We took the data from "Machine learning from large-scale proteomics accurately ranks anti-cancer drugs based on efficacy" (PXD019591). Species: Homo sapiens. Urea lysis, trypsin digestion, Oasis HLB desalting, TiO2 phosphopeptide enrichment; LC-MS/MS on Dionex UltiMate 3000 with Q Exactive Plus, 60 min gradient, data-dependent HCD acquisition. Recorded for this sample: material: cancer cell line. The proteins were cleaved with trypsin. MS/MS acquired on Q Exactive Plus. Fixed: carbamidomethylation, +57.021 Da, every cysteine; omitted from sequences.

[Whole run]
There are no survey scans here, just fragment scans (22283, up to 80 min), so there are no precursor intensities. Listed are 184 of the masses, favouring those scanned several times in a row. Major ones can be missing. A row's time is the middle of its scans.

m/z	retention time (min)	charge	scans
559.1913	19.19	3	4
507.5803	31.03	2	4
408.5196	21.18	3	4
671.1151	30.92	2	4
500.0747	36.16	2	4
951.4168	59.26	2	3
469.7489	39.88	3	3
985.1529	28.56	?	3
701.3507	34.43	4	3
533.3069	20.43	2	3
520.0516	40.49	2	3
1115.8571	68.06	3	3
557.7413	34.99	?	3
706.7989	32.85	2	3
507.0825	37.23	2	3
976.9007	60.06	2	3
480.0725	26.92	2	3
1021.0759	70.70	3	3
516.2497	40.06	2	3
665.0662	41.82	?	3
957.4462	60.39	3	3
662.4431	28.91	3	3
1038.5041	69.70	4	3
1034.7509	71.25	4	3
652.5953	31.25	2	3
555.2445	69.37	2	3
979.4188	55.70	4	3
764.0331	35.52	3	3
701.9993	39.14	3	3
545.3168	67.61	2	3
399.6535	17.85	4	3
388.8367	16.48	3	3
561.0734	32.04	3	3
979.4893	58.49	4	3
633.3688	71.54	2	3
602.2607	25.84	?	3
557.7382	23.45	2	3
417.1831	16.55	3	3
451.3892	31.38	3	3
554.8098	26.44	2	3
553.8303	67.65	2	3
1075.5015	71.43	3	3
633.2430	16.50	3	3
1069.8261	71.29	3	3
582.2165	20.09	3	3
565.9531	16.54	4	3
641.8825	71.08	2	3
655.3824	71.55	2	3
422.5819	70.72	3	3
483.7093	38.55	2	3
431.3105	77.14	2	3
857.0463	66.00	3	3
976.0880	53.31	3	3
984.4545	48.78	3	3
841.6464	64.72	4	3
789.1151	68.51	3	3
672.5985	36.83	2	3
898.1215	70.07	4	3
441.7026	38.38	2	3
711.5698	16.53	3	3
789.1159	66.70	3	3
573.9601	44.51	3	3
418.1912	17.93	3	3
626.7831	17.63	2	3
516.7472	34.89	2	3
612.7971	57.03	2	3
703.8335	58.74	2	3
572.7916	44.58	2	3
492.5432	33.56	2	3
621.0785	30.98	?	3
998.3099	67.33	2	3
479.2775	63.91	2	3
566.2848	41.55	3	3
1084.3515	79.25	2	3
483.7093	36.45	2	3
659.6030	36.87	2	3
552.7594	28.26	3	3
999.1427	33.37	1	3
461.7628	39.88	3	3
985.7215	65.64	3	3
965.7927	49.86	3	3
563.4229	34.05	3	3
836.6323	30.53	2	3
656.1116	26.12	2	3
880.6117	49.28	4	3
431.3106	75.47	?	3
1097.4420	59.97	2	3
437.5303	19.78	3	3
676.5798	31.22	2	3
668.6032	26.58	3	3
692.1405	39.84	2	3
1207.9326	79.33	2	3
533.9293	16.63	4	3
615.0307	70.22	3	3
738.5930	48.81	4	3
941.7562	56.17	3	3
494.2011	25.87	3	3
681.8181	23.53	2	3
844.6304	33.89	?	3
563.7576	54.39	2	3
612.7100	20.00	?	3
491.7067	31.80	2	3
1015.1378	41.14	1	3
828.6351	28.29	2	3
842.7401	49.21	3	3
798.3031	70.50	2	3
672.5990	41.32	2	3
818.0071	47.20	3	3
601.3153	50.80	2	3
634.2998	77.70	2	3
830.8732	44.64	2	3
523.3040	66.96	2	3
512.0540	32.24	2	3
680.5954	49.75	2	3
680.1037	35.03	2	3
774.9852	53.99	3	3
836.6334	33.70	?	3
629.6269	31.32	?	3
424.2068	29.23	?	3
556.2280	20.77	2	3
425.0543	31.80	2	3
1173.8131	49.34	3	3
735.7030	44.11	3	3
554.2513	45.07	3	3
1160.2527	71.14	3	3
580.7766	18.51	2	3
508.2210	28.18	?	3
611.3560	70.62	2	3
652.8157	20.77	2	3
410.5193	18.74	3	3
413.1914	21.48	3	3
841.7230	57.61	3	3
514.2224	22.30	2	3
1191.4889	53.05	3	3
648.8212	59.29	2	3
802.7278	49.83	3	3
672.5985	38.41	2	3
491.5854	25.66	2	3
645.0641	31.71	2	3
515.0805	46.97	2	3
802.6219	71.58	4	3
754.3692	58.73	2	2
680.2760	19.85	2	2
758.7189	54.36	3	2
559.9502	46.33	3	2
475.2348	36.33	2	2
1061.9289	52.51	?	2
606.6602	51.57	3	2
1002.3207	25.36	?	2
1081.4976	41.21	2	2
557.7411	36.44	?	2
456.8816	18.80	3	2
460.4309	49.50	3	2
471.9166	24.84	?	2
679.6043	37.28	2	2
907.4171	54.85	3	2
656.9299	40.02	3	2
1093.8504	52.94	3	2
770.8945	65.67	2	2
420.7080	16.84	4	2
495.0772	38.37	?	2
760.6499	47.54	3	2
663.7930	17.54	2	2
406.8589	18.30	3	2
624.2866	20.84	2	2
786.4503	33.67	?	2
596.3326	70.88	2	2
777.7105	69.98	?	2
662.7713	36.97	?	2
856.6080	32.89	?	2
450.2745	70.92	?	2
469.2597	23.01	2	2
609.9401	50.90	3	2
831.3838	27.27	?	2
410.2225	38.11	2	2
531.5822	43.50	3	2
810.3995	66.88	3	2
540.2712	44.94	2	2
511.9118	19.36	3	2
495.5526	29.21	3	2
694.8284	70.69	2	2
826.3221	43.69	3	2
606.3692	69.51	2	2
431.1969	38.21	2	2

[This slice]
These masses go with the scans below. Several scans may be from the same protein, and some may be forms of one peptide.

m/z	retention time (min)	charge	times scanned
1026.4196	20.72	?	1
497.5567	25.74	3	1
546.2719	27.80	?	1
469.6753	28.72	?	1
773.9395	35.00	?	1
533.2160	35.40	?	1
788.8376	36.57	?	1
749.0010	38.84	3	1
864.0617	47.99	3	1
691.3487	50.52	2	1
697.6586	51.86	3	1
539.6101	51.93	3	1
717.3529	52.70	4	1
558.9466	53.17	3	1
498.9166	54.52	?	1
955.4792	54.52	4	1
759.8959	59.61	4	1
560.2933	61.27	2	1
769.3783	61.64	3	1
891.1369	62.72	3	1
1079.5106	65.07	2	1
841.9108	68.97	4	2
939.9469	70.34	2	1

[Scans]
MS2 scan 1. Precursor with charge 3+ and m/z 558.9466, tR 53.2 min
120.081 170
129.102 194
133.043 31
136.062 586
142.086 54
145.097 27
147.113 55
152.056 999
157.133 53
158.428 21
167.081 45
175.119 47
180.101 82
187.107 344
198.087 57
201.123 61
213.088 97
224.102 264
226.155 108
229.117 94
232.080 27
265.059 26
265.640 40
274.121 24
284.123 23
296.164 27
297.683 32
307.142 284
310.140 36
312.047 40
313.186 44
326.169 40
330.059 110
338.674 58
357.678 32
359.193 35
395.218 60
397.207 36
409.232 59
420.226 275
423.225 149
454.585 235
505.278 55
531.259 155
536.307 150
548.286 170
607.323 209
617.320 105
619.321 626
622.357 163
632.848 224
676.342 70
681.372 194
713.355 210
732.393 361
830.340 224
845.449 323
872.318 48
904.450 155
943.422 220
Ranking: {"S(ph)PGPKPEGLLAQLCK": "99%"}
From: Centrosome-associated protein 350 (CEP350, Q5VT06)
Peaks accounted for:
120.081 170 none
129.102 194 y1-H2O
133.043 31 immonium C(cam)
136.062 586 none
142.086 54 none
145.097 27 none
147.113 55 y1
152.056 999 none
157.133 53 none
158.428 21 none
167.081 45 b2-H3PO4
175.119 47 none
180.101 82 none
187.107 344 none
198.087 57 none
201.123 61 none
213.088 97 none
224.102 264 b3-H3PO4
226.155 108 none
229.117 94 none
232.080 27 none
265.059 26 b2
265.640 40 none
274.121 24 b5(2+)
284.123 23 internal PEG
296.164 27 none
297.683 32 none
307.142 284 y2
310.140 36 none
312.047 40 none
313.186 44 internal LAQ
326.169 40 none
330.059 110 none
338.674 58 none
357.678 32 none
359.193 35 none
395.218 60 none
397.207 36 internal PEGL
409.232 59 none
420.226 275 y3
423.225 149 b9-H3PO4(2+)
454.585 235 none
505.278 55 none
531.259 155 y4-NH3
536.307 150 none
548.286 170 y4
607.323 209 none
617.320 105 none
619.321 626 y5
622.357 163 internal PKPEGL
632.848 224 none
676.342 70 b13-NH3(2+)
681.372 194 none
713.355 210 none
732.393 361 none
830.340 224 b8
845.449 323 b9-H3PO4
872.318 48 none
904.450 155 none
943.422 220 b9

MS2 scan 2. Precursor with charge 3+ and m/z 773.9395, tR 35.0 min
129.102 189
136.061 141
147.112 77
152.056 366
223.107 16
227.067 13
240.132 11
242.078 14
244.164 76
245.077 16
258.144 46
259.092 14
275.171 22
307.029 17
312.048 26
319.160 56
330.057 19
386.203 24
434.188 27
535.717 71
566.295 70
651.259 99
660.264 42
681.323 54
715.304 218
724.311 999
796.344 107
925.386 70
Ranking: {"KS(ph)LDSDES(ph)EDEEDDYQQK": "35%", "KSLDS(ph)DES(ph)EDEEDDYQQK": "30%", "KS(ph)LDS(ph)DESEDEEDDYQQK": "25%"}
Localization is not certain.
From: 28 kDa heat- and acid-stable phosphoprotein (PDAP1, Q13442)
Peaks accounted for under the best match:
129.102 189 y1-H2O
136.061 141 none
147.112 77 y1
152.056 366 none
223.107 16 none
227.067 13 none
240.132 11 none
242.078 14 none
244.164 76 none
245.077 16 none
258.144 46 y2-NH3
259.092 14 none
275.171 22 y2
307.029 17 none
312.048 26 none
319.160 56 none
330.057 19 none
386.203 24 y3-NH3
434.188 27 none
535.717 71 none
566.295 70 y4
651.259 99 none
660.264 42 none
681.323 54 y5
715.304 218 none
724.311 999 none
796.344 107 y6
925.386 70 y7

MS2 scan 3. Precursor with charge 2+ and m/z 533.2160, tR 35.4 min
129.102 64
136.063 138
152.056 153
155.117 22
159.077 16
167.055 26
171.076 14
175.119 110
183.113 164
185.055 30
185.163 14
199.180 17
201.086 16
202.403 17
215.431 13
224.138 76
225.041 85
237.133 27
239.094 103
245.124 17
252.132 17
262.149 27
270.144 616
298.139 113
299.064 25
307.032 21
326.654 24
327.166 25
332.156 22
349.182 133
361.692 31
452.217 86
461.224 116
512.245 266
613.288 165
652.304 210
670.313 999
Ranking: {"DS(ph)LGTYSSR": "99%"}
From: 182 kDa tankyrase-1-binding protein (TNKS1BP1, Q9C0C2)
Peaks accounted for:
129.102 64 none
136.063 138 none
152.056 153 none
155.117 22 none
159.077 16 internal GT
167.055 26 none
171.076 14 none
175.119 110 y1
183.113 164 none
185.055 30 b2-H3PO4
185.163 14 none
199.180 17 none
201.086 16 none
202.403 17 none
215.431 13 none
224.138 76 none
225.041 85 none
237.133 27 none
239.094 103 none
245.124 17 y2-NH3
252.132 17 none
262.149 27 y2
270.144 616 none
298.139 113 b3-H3PO4
299.064 25 none
307.032 21 none
326.654 24 y6-H2O(2+)
327.166 25 none
332.156 22 y3-NH3
349.182 133 y3
361.692 31 none
452.217 86 none
461.224 116 none
512.245 266 y4
613.288 165 y5
652.304 210 y6-H2O
670.313 999 y6

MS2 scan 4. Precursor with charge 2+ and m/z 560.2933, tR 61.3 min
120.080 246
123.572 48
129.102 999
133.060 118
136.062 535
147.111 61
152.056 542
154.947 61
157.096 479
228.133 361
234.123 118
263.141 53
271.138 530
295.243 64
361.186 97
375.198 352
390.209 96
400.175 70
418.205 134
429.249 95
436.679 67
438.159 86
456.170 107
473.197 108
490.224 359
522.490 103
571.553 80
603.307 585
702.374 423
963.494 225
Ranking: {"(carb)-INFVIDNNK": "90%"}
From: Cold shock domain-containing protein E1 (CSDE1, O75534)
Peaks accounted for:
120.080 246 immonium F
123.572 48 none
129.102 999 a1
133.060 118 none
136.062 535 none
147.111 61 y1
152.056 542 none
154.947 61 none
157.096 479 b1
228.133 361 none
234.123 118 none
263.141 53 none
271.138 530 b2
295.243 64 none
361.186 97 internal NFV
375.198 352 y3
390.209 96 a3
400.175 70 none
418.205 134 b3
429.249 95 none
436.679 67 none
438.159 86 none
456.170 107 none
473.197 108 y4-NH3
490.224 359 y4
522.490 103 none
571.553 80 none
603.307 585 y5
702.374 423 y6
963.494 225 y8

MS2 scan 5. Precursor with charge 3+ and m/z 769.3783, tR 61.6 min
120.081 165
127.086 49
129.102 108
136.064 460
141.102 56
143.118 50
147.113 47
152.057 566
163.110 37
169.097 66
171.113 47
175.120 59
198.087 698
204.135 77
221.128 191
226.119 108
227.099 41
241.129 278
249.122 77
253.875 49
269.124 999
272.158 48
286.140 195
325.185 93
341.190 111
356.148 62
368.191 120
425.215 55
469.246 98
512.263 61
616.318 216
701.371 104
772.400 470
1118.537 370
Ranking: {"(carb)-GPAVGIDLGTTYSCVGVFQHGK": "85%", "something unlisted": "15%"}
From: Heat shock cognate 71 kDa protein (HSPA8, P11142)
Peaks accounted for:
120.081 165 immonium F
127.086 49 none
129.102 108 y1-H2O
136.064 460 none
141.102 56 internal PA-CO
143.118 50 internal AV-CO
147.113 47 y1
152.057 566 none
163.110 37 none
169.097 66 internal PA
171.113 47 internal AV
175.120 59 none
198.087 698 b2
204.135 77 y2
221.128 191 none
226.119 108 none
227.099 41 none
241.129 278 a3
249.122 77 none
253.875 49 none
269.124 999 b3
272.158 48 internal LGT
286.140 195 internal GID
325.185 93 internal PAVG
341.190 111 y3
356.148 62 none
368.191 120 b4
425.215 55 b5
469.246 98 y4
512.263 61 internal VFQH
616.318 216 y5
701.371 104 none
772.400 470 y7
1118.537 370 y10

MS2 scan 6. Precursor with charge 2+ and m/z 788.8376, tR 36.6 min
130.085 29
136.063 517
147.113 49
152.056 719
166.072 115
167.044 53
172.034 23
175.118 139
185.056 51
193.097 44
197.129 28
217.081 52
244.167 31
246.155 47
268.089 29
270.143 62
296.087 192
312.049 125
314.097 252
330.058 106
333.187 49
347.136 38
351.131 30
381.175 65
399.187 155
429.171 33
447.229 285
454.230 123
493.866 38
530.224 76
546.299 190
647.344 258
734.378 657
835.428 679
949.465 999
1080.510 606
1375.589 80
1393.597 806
Ranking: {"LS(ph)SEMNTSTVNSAR": "65%", "LSS(ph)EMNTSTVNSAR": "30%"}
Localization is not certain.
From: Lamin-B1 (LMNB1, P20700)
Peaks accounted for under the best match:
130.085 29 none
136.063 517 none
147.113 49 none
152.056 719 none
166.072 115 none
167.044 53 none
172.034 23 none
175.118 139 y1
185.056 51 none
193.097 44 none
197.129 28 none
217.081 52 internal SE
244.167 31 none
246.155 47 y2
268.089 29 none
270.143 62 b3-H3PO4
296.087 192 none
312.049 125 none
314.097 252 none
330.058 106 none
333.187 49 y3
347.136 38 internal MNT
351.131 30 none
381.175 65 none
399.187 155 b4-H3PO4
429.171 33 none
447.229 285 y4
454.230 123 none
493.866 38 none
530.224 76 b5-H3PO4
546.299 190 y5
647.344 258 y6
734.378 657 y7
835.428 679 y8
949.465 999 y9
1080.510 606 y10
1375.589 80 none
1393.597 806 none

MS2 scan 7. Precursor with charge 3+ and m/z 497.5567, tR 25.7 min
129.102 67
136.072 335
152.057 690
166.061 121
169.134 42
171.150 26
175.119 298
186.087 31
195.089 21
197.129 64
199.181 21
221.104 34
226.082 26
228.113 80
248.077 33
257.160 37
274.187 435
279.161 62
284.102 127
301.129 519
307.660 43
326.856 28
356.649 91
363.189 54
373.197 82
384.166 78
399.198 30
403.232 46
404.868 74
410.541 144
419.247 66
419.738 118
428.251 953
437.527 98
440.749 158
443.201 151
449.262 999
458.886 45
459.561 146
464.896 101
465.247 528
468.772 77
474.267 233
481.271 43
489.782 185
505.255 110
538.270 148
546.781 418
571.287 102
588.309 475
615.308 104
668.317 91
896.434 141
Ranking: {"YHT(ph)INGHNAEVR": "99%"}
From: Heterogeneous nuclear ribonucleoproteins A2/B1 (HNRNPA2B1, P22626)
Peaks accounted for:
129.102 67 none
136.072 335 none
152.057 690 none
166.061 121 none
169.134 42 none
171.150 26 none
175.119 298 y1
186.087 31 none
195.089 21 none
197.129 64 none
199.181 21 none
221.104 34 none
226.082 26 none
228.113 80 none
248.077 33 none
257.160 37 y2-NH3
274.187 435 y2
279.161 62 none
284.102 127 none
301.129 519 b2
307.660 43 none
326.856 28 none
356.649 91 none
363.189 54 y6(2+)
373.197 82 none
384.166 78 b3-H3PO4
399.198 30 none
403.232 46 y3
404.868 74 none
410.541 144 none
419.247 66 none
419.738 118 none
428.251 953 none
437.527 98 none
440.749 158 none
443.201 151 y11(3+)
449.262 999 none
458.886 45 none
459.561 146 none
464.896 101 p-H3PO4(3+)
465.247 528 none
468.772 77 none
474.267 233 y4
481.271 43 none
489.782 185 none
505.255 110 none
538.270 148 none
546.781 418 y10-H3PO4(2+)
571.287 102 y5-NH3
588.309 475 y5
615.308 104 y11-H3PO4(2+)
668.317 91 b6-H3PO4
896.434 141 y8

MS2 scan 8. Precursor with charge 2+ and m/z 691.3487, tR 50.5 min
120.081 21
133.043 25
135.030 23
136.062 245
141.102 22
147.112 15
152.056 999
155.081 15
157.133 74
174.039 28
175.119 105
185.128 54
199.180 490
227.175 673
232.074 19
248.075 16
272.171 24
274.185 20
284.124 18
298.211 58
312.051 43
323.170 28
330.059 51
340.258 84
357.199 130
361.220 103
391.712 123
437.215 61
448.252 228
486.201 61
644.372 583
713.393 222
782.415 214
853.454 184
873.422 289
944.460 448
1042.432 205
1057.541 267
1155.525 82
Ranking: {"ILIACS(ph)PVSSVR": "99%"}
From: Deoxynucleotidyltransferase terminal-interacting protein 2 (DNTTIP2, Q5QJE6)
Peaks accounted for:
120.081 21 none
133.043 25 immonium C(cam)
135.030 23 none
136.062 245 none
141.102 22 none
147.112 15 none
152.056 999 none
155.081 15 none
157.133 74 internal IA-CO
174.039 28 none
175.119 105 y1
185.128 54 internal IA
199.180 490 a2
227.175 673 b2
232.074 19 internal AC
248.075 16 none
272.171 24 none
274.185 20 y2
284.124 18 none
298.211 58 internal LIA
312.051 43 none
323.170 28 none
330.059 51 none
340.258 84 b3
357.199 130 y7-H3PO4(2+)
361.220 103 y3
391.712 123 none
437.215 61 y8-H3PO4(2+)
448.252 228 y4
486.201 61 y8(2+)
644.372 583 y6
713.393 222 y7-H3PO4
782.415 214 none
853.454 184 none
873.422 289 y8-H3PO4
944.460 448 y9-H3PO4
1042.432 205 y9
1057.541 267 y10-H3PO4
1155.525 82 y10

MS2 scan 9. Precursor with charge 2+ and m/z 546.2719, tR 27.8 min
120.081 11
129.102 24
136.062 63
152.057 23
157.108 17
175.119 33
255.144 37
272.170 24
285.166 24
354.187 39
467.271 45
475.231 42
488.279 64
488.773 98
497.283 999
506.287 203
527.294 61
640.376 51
Ranking: {"RQS(ph)LPASPR": "99%"}
From: MAP7 domain-containing protein 1 (MAP7D1, Q3KQU3)
Peaks accounted for:
120.081 11 none
129.102 24 none
136.062 63 none
152.057 23 none
157.108 17 y1-H2O
175.119 33 y1
255.144 37 y2-NH3
272.170 24 y2
285.166 24 b2
354.187 39 b3-H3PO4
467.271 45 b4-H3PO4
475.231 42 none
488.279 64 none
488.773 98 none
497.283 999 p-H3PO4(2+)
506.287 203 none
527.294 61 y5
640.376 51 y6

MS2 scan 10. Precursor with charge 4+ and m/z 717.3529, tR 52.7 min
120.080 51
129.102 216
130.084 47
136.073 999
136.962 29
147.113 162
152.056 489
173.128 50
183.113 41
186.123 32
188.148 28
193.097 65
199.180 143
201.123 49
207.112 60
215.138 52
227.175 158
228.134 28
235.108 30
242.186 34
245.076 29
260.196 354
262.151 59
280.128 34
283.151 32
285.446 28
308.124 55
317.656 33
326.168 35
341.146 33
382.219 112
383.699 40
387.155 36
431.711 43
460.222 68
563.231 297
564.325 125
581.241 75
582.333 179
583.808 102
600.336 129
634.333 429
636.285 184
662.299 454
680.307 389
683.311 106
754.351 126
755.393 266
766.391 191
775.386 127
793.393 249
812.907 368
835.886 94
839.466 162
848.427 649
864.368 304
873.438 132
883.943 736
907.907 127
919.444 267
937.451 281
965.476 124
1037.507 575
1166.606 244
Ranking: {"RGS(ph)VTVLSGYAADEITHCIRPQDIK": "99%"}
From: RNA demethylase ALKBH5 (ALKBH5, Q6P6C2)
Peaks accounted for:
120.080 51 none
129.102 216 y1-H2O
130.084 47 y1-NH3
136.073 999 immonium Y
136.962 29 none
147.113 162 y1
152.056 489 none
173.128 50 internal VT-CO
183.113 41 internal VT-H2O
186.123 32 none
188.148 28 none
193.097 65 none
199.180 143 none
201.123 49 internal VT
207.112 60 internal YA-CO
215.138 52 internal IT
227.175 158 none
228.134 28 none
235.108 30 internal YA
242.186 34 y2-H2O
245.076 29 internal DE
260.196 354 y2
262.151 59 none
280.128 34 none
283.151 32 b3-H3PO4
285.446 28 none
308.124 55 internal SGY
317.656 33 none
326.168 35 none
341.146 33 internal PQD
382.219 112 b4-H3PO4
383.699 40 none
387.155 36 none
431.711 43 b8-H2O(2+)
460.222 68 b9-H2O(2+)
563.231 297 b5-H2O
564.325 125 none
581.241 75 b5
582.333 179 b6-H3PO4
583.808 102 y9(2+)
600.336 129 y5
634.333 429 y10(2+)
636.285 184 none
662.299 454 b6-H2O
680.307 389 b6
683.311 106 none
754.351 126 none
755.393 266 y12(2+)
766.391 191 none
775.386 127 b7-H2O
793.393 249 b7
812.907 368 y13(2+)
835.886 94 none
839.466 162 b9-H3PO4
848.427 649 y14(2+)
864.368 304 none
873.438 132 none
883.943 736 y15(2+)
907.907 127 none
919.444 267 none
937.451 281 b9
965.476 124 y16(2+)
1037.507 575 y18(2+)
1166.606 244 y9

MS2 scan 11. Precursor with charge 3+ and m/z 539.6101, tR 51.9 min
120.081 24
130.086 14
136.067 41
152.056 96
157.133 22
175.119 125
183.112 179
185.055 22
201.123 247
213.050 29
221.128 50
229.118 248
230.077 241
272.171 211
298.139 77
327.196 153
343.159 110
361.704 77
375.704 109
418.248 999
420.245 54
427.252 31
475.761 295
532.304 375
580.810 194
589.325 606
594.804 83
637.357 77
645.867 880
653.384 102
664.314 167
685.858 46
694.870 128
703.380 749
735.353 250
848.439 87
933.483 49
Ranking: {"IDLNLDIS(ph)PQRPR": "99%"}
From: Dual specificity mitogen-activated protein kinase kinase 7 (MAP2K7, O14733)
Peaks accounted for:
120.081 24 none
130.086 14 none
136.067 41 none
152.056 96 none
157.133 22 none
175.119 125 y1
183.112 179 none
185.055 22 none
201.123 247 a2
213.050 29 none
221.128 50 none
229.118 248 b2
230.077 241 none
272.171 211 y2
298.139 77 none
327.196 153 y5(2+)
343.159 110 internal DLN
361.704 77 y6-H3PO4(2+)
375.704 109 none
418.248 999 y7-H3PO4(2+)
420.245 54 none
427.252 31 none
475.761 295 y8-H3PO4(2+)
532.304 375 y9-H3PO4(2+)
580.810 194 none
589.325 606 y10-H3PO4(2+)
594.804 83 none
637.357 77 none
645.867 880 y11-H3PO4(2+)
653.384 102 y5
664.314 167 none
685.858 46 y11-H2O(2+)
694.870 128 none
703.380 749 y12-H3PO4(2+)
735.353 250 none
848.439 87 none
933.483 49 none

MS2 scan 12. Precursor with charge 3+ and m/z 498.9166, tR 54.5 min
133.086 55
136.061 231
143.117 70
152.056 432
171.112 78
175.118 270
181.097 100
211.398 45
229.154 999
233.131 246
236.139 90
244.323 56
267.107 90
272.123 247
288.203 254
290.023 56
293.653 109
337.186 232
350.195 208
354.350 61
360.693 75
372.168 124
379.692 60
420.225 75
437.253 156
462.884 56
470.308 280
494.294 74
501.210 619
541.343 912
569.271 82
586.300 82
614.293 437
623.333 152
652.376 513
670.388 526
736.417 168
Ranking: {"AYHELLEAS(ph)LLR": "99%"}
From: Calcineurin-binding protein cabin-1 (CABIN1, Q9Y6J0)
Peaks accounted for:
133.086 55 none
136.061 231 none
143.117 70 none
152.056 432 none
171.112 78 none
175.118 270 y1
181.097 100 none
211.398 45 none
229.154 999 none
233.131 246 none
236.139 90 none
244.323 56 none
267.107 90 internal HE
272.123 247 none
288.203 254 y2
290.023 56 none
293.653 109 none
337.186 232 none
350.195 208 none
354.350 61 none
360.693 75 none
372.168 124 b3
379.692 60 none
420.225 75 none
437.253 156 none
462.884 56 none
470.308 280 y4-H3PO4
494.294 74 none
501.210 619 b4
541.343 912 y5-H3PO4
569.271 82 none
586.300 82 a5
614.293 437 b5
623.333 152 none
652.376 513 none
670.388 526 y6-H3PO4
736.417 168 none

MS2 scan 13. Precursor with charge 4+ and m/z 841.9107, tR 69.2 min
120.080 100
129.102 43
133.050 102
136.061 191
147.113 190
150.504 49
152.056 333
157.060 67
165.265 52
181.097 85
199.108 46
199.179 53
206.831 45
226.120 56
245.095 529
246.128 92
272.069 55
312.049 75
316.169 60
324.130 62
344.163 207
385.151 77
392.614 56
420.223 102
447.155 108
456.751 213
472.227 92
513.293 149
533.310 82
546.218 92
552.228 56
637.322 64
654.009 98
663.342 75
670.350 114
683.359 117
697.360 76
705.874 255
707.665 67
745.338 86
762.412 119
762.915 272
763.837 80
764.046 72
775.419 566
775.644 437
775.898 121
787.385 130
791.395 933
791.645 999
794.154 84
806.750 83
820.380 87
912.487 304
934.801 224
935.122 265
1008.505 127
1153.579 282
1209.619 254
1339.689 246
Ranking: {"SDPM(ox)VQCIIEESGEHIIAGAGELHLEICLK": "90%"}
From: Elongation factor 2 (EEF2, P13639)
Peaks accounted for:
120.080 100 none
129.102 43 y1-H2O
133.050 102 none
136.061 191 none
147.113 190 y1
150.504 49 none
152.056 333 none
157.060 67 none
165.265 52 none
181.097 85 none
199.108 46 none
199.179 53 none
206.831 45 none
226.120 56 none
245.095 529 none
246.128 92 none
272.069 55 none
312.049 75 none
316.169 60 none
324.130 62 internal GEH
344.163 207 internal PM(ox)V
385.151 77 none
392.614 56 none
420.223 102 y3
447.155 108 b4
456.751 213 y7(2+)
472.227 92 none
513.293 149 y8(2+)
533.310 82 y4
546.218 92 b5
552.228 56 none
637.322 64 none
654.009 98 y18(3+)
663.342 75 none
670.350 114 y12(2+)
683.359 117 none
697.360 76 y13-NH3(2+)
705.874 255 y13(2+)
707.665 67 none
745.338 86 internal PM(ox)VQCI
762.412 119 y14(2+)
762.915 272 none
763.837 80 none
764.046 72 none
775.419 566 none
775.644 437 none
775.898 121 none
787.385 130 none
791.395 933 y28(4+)
791.645 999 y28(4+)+i
794.154 84 none
806.750 83 y22(3+)
820.380 87 none
912.487 304 y7
934.801 224 none
935.122 265 none
1008.505 127 none
1153.579 282 none
1209.619 254 y22(2+)
1339.689 246 y12

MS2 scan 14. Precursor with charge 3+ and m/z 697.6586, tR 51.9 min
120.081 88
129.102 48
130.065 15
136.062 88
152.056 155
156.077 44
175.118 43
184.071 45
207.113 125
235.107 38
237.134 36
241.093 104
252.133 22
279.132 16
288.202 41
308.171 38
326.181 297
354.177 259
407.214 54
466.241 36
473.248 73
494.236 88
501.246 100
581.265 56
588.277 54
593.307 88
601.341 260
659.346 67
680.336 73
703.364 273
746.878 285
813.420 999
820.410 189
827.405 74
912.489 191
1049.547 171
Ranking: {"GS(ph)GGLFSPSTAHVPDGALGQR": "99%"}
From: 182 kDa tankyrase-1-binding protein (TNKS1BP1, Q9C0C2)
Peaks accounted for:
120.081 88 immonium F
129.102 48 none
130.065 15 none
136.062 88 none
152.056 155 none
156.077 44 none
175.118 43 y1
184.071 45 b3-H3PO4
207.113 125 internal FS-CO
235.107 38 internal FS
237.134 36 internal HV
241.093 104 b4-H3PO4
252.133 22 none
279.132 16 none
288.202 41 none
308.171 38 internal AHV
326.181 297 none
354.177 259 b5-H3PO4
407.214 54 y8(2+)
466.241 36 none
473.248 73 none
494.236 88 internal PSTAH
501.246 100 b6-H3PO4
581.265 56 none
588.277 54 b7-H3PO4
593.307 88 internal PSTAHV
601.341 260 y6
659.346 67 none
680.336 73 none
703.364 273 y14(2+)
746.878 285 y15(2+)
813.420 999 y8
820.410 189 y16(2+)
827.405 74 none
912.489 191 y9
1049.547 171 y10

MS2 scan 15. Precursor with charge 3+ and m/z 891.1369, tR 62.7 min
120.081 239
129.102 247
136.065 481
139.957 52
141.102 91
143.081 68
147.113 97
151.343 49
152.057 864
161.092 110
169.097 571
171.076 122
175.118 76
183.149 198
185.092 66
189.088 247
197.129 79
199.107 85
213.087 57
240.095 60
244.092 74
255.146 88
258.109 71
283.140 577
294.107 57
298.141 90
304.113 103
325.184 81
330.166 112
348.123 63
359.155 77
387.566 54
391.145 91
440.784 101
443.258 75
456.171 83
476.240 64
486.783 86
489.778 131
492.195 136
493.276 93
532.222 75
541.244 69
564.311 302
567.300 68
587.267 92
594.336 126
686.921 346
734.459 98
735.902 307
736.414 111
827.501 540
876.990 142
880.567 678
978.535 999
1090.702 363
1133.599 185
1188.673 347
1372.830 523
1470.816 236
Ranking: {"TSSTDLSDIPALPANPIPVIKNS(ph)IK": "90%"}
From: Poly(A) polymerase alpha (PAPOLA, P51003)
Peaks accounted for:
120.081 239 none
129.102 247 y1-H2O
136.065 481 none
139.957 52 none
141.102 91 internal PA-CO
143.081 68 none
147.113 97 y1
151.343 49 none
152.057 864 none
161.092 110 a2
169.097 571 internal PA
171.076 122 b2-H2O
175.118 76 none
183.149 198 none
185.092 66 none
189.088 247 b2
197.129 79 internal PV
199.107 85 none
213.087 57 none
240.095 60 none
244.092 74 none
255.146 88 none
258.109 71 b3-H2O
283.140 577 internal PAN
294.107 57 none
298.141 90 none
304.113 103 internal STD
325.184 81 none
330.166 112 internal TDL
348.123 63 none
359.155 77 b4-H2O
387.566 54 none
391.145 91 internal SSTD
440.784 101 y8-H3PO4(2+)
443.258 75 y4-H3PO4
456.171 83 none
476.240 64 none
486.783 86 none
489.778 131 y8(2+)
492.195 136 b5
493.276 93 internal PANPI
532.222 75 none
541.244 69 y4
564.311 302 internal PALPAN
567.300 68 none
587.267 92 b6-H2O
594.336 126 none
686.921 346 y13-H3PO4(2+)
734.459 98 none
735.902 307 y13(2+)
736.414 111 none
827.501 540 y16-H3PO4(2+)
876.990 142 none
880.567 678 y8-H3PO4
978.535 999 y8
1090.702 363 y10-H3PO4
1133.599 185 none
1188.673 347 y10
1372.830 523 y13-H3PO4
1470.816 236 y13

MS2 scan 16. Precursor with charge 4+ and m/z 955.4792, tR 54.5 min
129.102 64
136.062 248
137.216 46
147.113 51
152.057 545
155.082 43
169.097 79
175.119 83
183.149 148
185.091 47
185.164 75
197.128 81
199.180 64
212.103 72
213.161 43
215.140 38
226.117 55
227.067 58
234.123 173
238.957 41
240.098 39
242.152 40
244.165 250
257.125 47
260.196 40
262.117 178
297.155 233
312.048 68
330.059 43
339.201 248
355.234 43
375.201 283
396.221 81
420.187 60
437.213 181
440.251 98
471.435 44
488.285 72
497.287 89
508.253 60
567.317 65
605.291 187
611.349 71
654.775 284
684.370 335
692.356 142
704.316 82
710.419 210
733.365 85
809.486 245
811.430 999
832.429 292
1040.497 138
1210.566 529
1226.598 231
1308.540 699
Ranking: {"LIQQQVVTTASAPLQTPGAPNPAQVPASSDS(ph)PSQQPK": "55%", "LIQQQVVTTASAPLQTPGAPNPAQVPASS(ph)DSPSQQPK": "20%", "LIQQQVVTTASAPLQTPGAPNPAQVPAS(ph)SDSPSQQPK": "15%"}
Localization is not certain.
From: E1A-binding protein p400 (EP400, Q96L91)
Peaks accounted for under the best match:
129.102 64 y1-H2O
136.062 248 none
137.216 46 none
147.113 51 y1
152.057 545 none
155.082 43 none
169.097 79 none
175.119 83 none
183.149 148 none
185.091 47 none
185.164 75 none
197.128 81 none
199.180 64 a2
212.103 72 none
213.161 43 none
215.140 38 none
226.117 55 internal PGA
227.067 58 none
234.123 173 none
238.957 41 none
240.098 39 none
242.152 40 none
244.165 250 y2
257.125 47 none
260.196 40 none
262.117 178 none
297.155 233 internal PAQ
312.048 68 none
330.059 43 none
339.201 248 internal PLQ
355.234 43 b3
375.201 283 none
396.221 81 internal PAQV
420.187 60 none
437.213 181 internal PGAPN
440.251 98 internal PLQT
471.435 44 none
488.285 72 none
497.287 89 none
508.253 60 internal PNPAQ
567.317 65 none
605.291 187 none
611.349 71 b5
654.775 284 y12(2+)
684.370 335 y6
692.356 142 none
704.316 82 y13(2+)
710.419 210 b6
733.365 85 none
809.486 245 b7
811.430 999 none
832.429 292 none
1040.497 138 none
1210.566 529 y12-H3PO4
1226.598 231 none
1308.540 699 y12

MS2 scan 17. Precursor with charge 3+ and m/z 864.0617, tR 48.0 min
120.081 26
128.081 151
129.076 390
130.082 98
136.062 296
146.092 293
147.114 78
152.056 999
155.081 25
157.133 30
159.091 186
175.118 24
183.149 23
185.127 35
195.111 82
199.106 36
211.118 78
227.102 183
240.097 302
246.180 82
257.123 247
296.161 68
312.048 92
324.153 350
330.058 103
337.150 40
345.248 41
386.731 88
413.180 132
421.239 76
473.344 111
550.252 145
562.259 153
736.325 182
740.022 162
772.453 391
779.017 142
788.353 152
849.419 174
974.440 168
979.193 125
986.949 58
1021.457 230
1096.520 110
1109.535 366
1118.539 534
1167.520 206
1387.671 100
Ranking: {"QQPPEPEWIGDGESTS(ph)PSDKVVK": "85%", "something unlisted": "15%"}
From: ATP-binding cassette sub-family F member 1 (ABCF1, Q8NE71)
Peaks accounted for:
120.081 26 none
128.081 151 none
129.076 390 none
130.082 98 none
136.062 296 none
146.092 293 none
147.114 78 y1
152.056 999 none
155.081 25 none
157.133 30 none
159.091 186 immonium W
175.118 24 none
183.149 23 none
185.127 35 none
195.111 82 internal PP
199.106 36 internal PE-CO
211.118 78 none
227.102 183 internal PE
240.097 302 b2-NH3
246.180 82 y2
257.123 247 b2
296.161 68 none
312.048 92 none
324.153 350 internal PPE
330.058 103 none
337.150 40 b3-NH3
345.248 41 y3
386.731 88 y7(2+)
413.180 132 internal PEW
421.239 76 y8-H3PO4(2+)
473.344 111 y4
550.252 145 internal PPEPE
562.259 153 b5-H2O
736.325 182 internal PPEPEW
740.022 162 none
772.453 391 y7
779.017 142 none
788.353 152 b7-H2O
849.419 174 none
974.440 168 b8-H2O
979.193 125 none
986.949 58 none
1021.457 230 none
1096.520 110 none
1109.535 366 none
1118.539 534 y21-H3PO4(2+)
1167.520 206 y21(2+)
1387.671 100 y14-H3PO4

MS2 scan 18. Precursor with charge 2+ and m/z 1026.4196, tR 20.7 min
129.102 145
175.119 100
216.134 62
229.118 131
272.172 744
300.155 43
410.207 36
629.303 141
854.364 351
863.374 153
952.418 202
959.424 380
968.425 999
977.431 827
Ranking: {"IDASKNEEDEGHSNSS(ph)PR": "80%", "something unlisted": "20%"}
From: Heterogeneous nuclear ribonucleoprotein D0 (HNRNPD, Q14103), if the peptide is right
Peaks accounted for:
129.102 145 none
175.119 100 y1
216.134 62 internal SK
229.118 131 b2
272.172 744 y2
300.155 43 b3
410.207 36 none
629.303 141 y6-H3PO4
854.364 351 none
863.374 153 y16-H3PO4(2+)
952.418 202 y9-H3PO4
959.424 380 none
968.425 999 none
977.431 827 p-H3PO4(2+)

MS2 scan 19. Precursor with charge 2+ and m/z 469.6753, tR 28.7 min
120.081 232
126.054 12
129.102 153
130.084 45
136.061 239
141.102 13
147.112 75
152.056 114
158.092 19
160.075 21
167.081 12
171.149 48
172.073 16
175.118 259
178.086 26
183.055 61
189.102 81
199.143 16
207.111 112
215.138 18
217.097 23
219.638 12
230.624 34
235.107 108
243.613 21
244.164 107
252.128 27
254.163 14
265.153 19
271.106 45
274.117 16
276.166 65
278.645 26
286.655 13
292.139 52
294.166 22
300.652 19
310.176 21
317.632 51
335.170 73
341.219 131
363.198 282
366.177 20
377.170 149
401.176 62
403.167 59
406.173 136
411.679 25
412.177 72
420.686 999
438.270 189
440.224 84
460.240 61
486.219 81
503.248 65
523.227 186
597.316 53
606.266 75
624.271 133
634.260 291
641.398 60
Ranking: {"S(ph)FTCSTR": "75%", "SFT(ph)CSTR": "25%"}
Localization is not certain.
From: Sentrin-specific protease 1 (SENP1, Q9P0U3)
Peaks accounted for under the best match:
120.081 232 immonium F
126.054 12 none
129.102 153 none
130.084 45 none
136.061 239 none
141.102 13 none
147.112 75 none
152.056 114 none
158.092 19 y1-NH3
160.075 21 none
167.081 12 none
171.149 48 none
172.073 16 none
175.118 259 y1
178.086 26 none
183.055 61 none
189.102 81 none
199.143 16 none
207.111 112 none
215.138 18 none
217.097 23 b2-H3PO4
219.638 12 none
230.624 34 none
235.107 108 none
243.613 21 none
244.164 107 none
252.128 27 none
254.163 14 none
265.153 19 none
271.106 45 none
274.117 16 none
276.166 65 y2
278.645 26 none
286.655 13 none
292.139 52 none
294.166 22 none
300.652 19 none
310.176 21 none
317.632 51 none
335.170 73 none
341.219 131 none
363.198 282 y3
366.177 20 none
377.170 149 y6-H2O(2+)
401.176 62 none
403.167 59 none
406.173 136 none
411.679 25 none
412.177 72 none
420.686 999 p-H3PO4(2+)
438.270 189 none
440.224 84 none
460.240 61 none
486.219 81 none
503.248 65 none
523.227 186 y4
597.316 53 none
606.266 75 y5-H2O
624.271 133 y5
634.260 291 none
641.398 60 none

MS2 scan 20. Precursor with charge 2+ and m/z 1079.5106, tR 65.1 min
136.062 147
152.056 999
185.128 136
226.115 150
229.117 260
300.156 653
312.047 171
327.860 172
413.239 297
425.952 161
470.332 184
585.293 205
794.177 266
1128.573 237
Ranking: {"AIDIYEQVGTNAMDS(ph)PLLK": "80%", "AIDIYEQVGT(ph)NAMDSPLLK": "10%"}
Localization is not certain.
From: Alpha-soluble NSF attachment protein (NAPA, P54920)
Peaks accounted for under the best match:
136.062 147 none
152.056 999 none
185.128 136 b2
226.115 150 none
229.117 260 none
300.156 653 b3
312.047 171 none
327.860 172 none
413.239 297 b4
425.952 161 none
470.332 184 y4
585.293 205 none
794.177 266 none
1128.573 237 y11-H3PO4

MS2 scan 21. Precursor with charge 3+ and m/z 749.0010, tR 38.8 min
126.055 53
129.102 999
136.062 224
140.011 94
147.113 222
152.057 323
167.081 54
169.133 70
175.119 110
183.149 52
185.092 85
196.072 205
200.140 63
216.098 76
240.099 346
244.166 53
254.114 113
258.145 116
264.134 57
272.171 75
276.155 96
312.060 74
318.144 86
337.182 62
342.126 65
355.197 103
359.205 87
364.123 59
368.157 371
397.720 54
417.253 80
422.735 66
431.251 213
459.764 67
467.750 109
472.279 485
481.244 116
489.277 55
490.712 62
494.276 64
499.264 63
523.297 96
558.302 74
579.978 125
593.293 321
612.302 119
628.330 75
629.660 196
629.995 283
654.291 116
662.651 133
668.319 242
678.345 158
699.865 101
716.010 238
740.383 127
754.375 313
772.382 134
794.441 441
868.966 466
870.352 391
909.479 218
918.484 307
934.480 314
Ranking: {"KKS(ph)QHGAGS(ph)SVGDASRPPYR": "15%", "KKS(ph)QHGAGSS(ph)VGDASRPPYR": "15%", "KKSQHGAGS(ph)S(ph)VGDASRPPYR": "10%", "something unlisted": "60%"}
Localization is not certain.
From: Breakpoint cluster region protein (BCR, P11274), if the peptide is right
Peaks accounted for under the best match:
126.055 53 none
129.102 999 b2(2+)
136.062 224 none
140.011 94 none
147.113 222 none
152.057 323 none
167.081 54 none
169.133 70 none
175.119 110 y1
183.149 52 none
185.092 85 none
196.072 205 none
200.140 63 none
216.098 76 none
240.099 346 none
244.166 53 none
254.114 113 none
258.145 116 none
264.134 57 none
272.171 75 none
276.155 96 none
312.060 74 none
318.144 86 none
337.182 62 none
342.126 65 none
355.197 103 none
359.205 87 none
364.123 59 none
368.157 371 none
397.720 54 none
417.253 80 none
422.735 66 none
431.251 213 none
459.764 67 none
467.750 109 none
472.279 485 none
481.244 116 y8(2+)
489.277 55 none
490.712 62 none
494.276 64 none
499.264 63 none
523.297 96 none
558.302 74 none
579.978 125 none
593.293 321 none
612.302 119 none
628.330 75 none
629.660 196 none
629.995 283 none
654.291 116 none
662.651 133 none
668.319 242 none
678.345 158 none
699.865 101 none
716.010 238 none
740.383 127 none
754.375 313 none
772.382 134 none
794.441 441 none
868.966 466 none
870.352 391 none
909.479 218 none
918.484 307 none
934.480 314 none

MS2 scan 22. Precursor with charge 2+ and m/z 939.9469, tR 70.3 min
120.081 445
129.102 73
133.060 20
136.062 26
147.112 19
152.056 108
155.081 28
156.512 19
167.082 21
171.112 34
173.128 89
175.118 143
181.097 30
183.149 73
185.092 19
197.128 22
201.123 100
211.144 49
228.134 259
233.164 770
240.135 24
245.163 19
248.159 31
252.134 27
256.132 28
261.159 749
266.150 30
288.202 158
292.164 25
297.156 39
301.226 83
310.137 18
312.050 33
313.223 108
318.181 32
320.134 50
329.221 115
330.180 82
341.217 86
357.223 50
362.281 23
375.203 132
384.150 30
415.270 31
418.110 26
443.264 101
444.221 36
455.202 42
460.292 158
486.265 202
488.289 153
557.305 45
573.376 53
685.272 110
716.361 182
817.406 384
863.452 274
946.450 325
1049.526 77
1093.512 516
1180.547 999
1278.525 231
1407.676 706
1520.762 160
Ranking: {"LFIGGLSFETTEES(ph)LR": "99%"}
From: Heterogeneous nuclear ribonucleoproteins A2/B1 (HNRNPA2B1, P22626)
Peaks accounted for:
120.081 445 immonium F
129.102 73 none
133.060 20 none
136.062 26 none
147.112 19 none
152.056 108 none
155.081 28 none
156.512 19 none
167.082 21 none
171.112 34 internal IG
173.128 89 internal LS-CO
175.118 143 y1
181.097 30 none
183.149 73 none
185.092 19 none
197.128 22 none
201.123 100 internal LS
211.144 49 none
228.134 259 internal IGG
233.164 770 a2
240.135 24 none
245.163 19 none
248.159 31 none
252.134 27 none
256.132 28 none
261.159 749 b2
266.150 30 none
288.202 158 y2
292.164 25 none
297.156 39 none
301.226 83 none
310.137 18 none
312.050 33 none
313.223 108 none
318.181 32 internal FIG
320.134 50 none
329.221 115 none
330.180 82 none
341.217 86 internal IGGL
357.223 50 y3-H3PO4
362.281 23 none
375.203 132 internal FIGG
384.150 30 none
415.270 31 none
418.110 26 none
443.264 101 none
444.221 36 none
455.202 42 y3
460.292 158 a5
486.265 202 y4-H3PO4
488.289 153 b5
557.305 45 none
573.376 53 none
685.272 110 none
716.361 182 y6-H3PO4
817.406 384 y7-H3PO4
863.452 274 none
946.450 325 y8-H3PO4
1049.526 77 none
1093.512 516 y9-H3PO4
1180.547 999 y10-H3PO4
1278.525 231 y10
1407.676 706 y13-H3PO4
1520.762 160 y14-H3PO4

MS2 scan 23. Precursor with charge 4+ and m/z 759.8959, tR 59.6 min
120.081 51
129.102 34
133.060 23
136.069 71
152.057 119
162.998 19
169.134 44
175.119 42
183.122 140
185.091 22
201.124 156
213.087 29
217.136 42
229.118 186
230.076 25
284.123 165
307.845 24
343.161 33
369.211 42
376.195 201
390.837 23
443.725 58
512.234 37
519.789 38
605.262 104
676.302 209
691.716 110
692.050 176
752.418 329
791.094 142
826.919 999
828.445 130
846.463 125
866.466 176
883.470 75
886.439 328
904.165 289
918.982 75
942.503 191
Ranking: {"IDLNLDIS(ph)PQRPRPTLQLPLANDGGSR": "85%", "something unlisted": "15%"}
From: Dual specificity mitogen-activated protein kinase kinase 7 (MAP2K7, O14733)
Peaks accounted for:
120.081 51 none
129.102 34 none
133.060 23 none
136.069 71 none
152.057 119 none
162.998 19 none
169.134 44 none
175.119 42 y1
183.122 140 none
185.091 22 none
201.124 156 a2
213.087 29 none
217.136 42 none
229.118 186 b2
230.076 25 internal DGG
284.123 165 none
307.845 24 none
343.161 33 internal DLN
369.211 42 none
376.195 201 y4
390.837 23 none
443.725 58 y9(2+)
512.234 37 none
519.789 38 none
605.262 104 y6
676.302 209 y7
691.716 110 y19(3+)
692.050 176 y19(3+)+i
752.418 329 none
791.094 142 none
826.919 999 none
828.445 130 none
846.463 125 y16(2+)
866.466 176 b8-H3PO4
883.470 75 none
886.439 328 y9
904.165 289 none
918.982 75 none
942.503 191 none

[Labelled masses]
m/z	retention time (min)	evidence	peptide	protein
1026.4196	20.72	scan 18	IDASKNEEDEGHSNSS(ph)PR (uncertain)	HNRNPD, if the peptide is right
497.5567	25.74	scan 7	YHT(ph)INGHNAEVR	HNRNPA2B1
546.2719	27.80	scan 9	RQS(ph)LPASPR	MAP7D1
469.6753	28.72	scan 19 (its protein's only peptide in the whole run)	S(ph)FTCSTR (site uncertain)	SENP1 (rests on one peptide)
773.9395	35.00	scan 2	KS(ph)LDSDES(ph)EDEEDDYQQK (site uncertain)	PDAP1
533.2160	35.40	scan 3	DS(ph)LGTYSSR	TNKS1BP1
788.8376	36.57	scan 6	LS(ph)SEMNTSTVNSAR (site uncertain)	LMNB1
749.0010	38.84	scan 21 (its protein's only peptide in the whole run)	KKS(ph)QHGAGS(ph)SVGDASRPPYR (only a guess)	BCR, if the peptide is right (rests on one peptide)
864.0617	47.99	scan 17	QQPPEPEWIGDGESTS(ph)PSDKVVK	ABCF1
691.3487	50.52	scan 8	ILIACS(ph)PVSSVR	DNTTIP2
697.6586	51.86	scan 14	GS(ph)GGLFSPSTAHVPDGALGQR	TNKS1BP1
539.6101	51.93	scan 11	IDLNLDIS(ph)PQRPR	MAP2K7
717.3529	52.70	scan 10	RGS(ph)VTVLSGYAADEITHCIRPQDIK	ALKBH5
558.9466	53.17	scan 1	S(ph)PGPKPEGLLAQLCK	CEP350
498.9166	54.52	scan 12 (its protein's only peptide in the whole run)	AYHELLEAS(ph)LLR	CABIN1 (rests on one peptide)
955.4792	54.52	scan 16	LIQQQVVTTASAPLQTPGAPNPAQVPASSDS(ph)PSQQPK (site uncertain)	EP400
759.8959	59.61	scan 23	IDLNLDIS(ph)PQRPRPTLQLPLANDGGSR	MAP2K7
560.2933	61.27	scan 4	(carb)-INFVIDNNK	CSDE1
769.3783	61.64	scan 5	(carb)-GPAVGIDLGTTYSCVGVFQHGK	HSPA8
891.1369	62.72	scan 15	TSSTDLSDIPALPANPIPVIKNS(ph)IK	PAPOLA
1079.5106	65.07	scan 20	AIDIYEQVGTNAMDS(ph)PLLK (site uncertain)	NAPA
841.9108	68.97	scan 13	SDPM(ox)VQCIIEESGEHIIAGAGELHLEICLK	EEF2
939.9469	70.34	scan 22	LFIGGLSFETTEES(ph)LR	HNRNPA2B1

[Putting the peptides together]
- Scans 3 and 14: 2 peptides of 182 kDa tankyrase-1-binding protein (TNKS1BP1, Q9C0C2). These scans cover residues 871-879 and 1023-1043 of its 1729 residues.
- Scans 7 and 22: 2 peptides of Heterogeneous nuclear ribonucleoproteins A2/B1 (HNRNPA2B1, P22626). These scans cover residues 23-38 and 174-185 of its 353 residues.
- Scans 11 and 23: 2 peptides of Dual specificity mitogen-activated protein kinase kinase 7 (MAP2K7, O14733). These scans cover residues 28-54 of its 419 residues.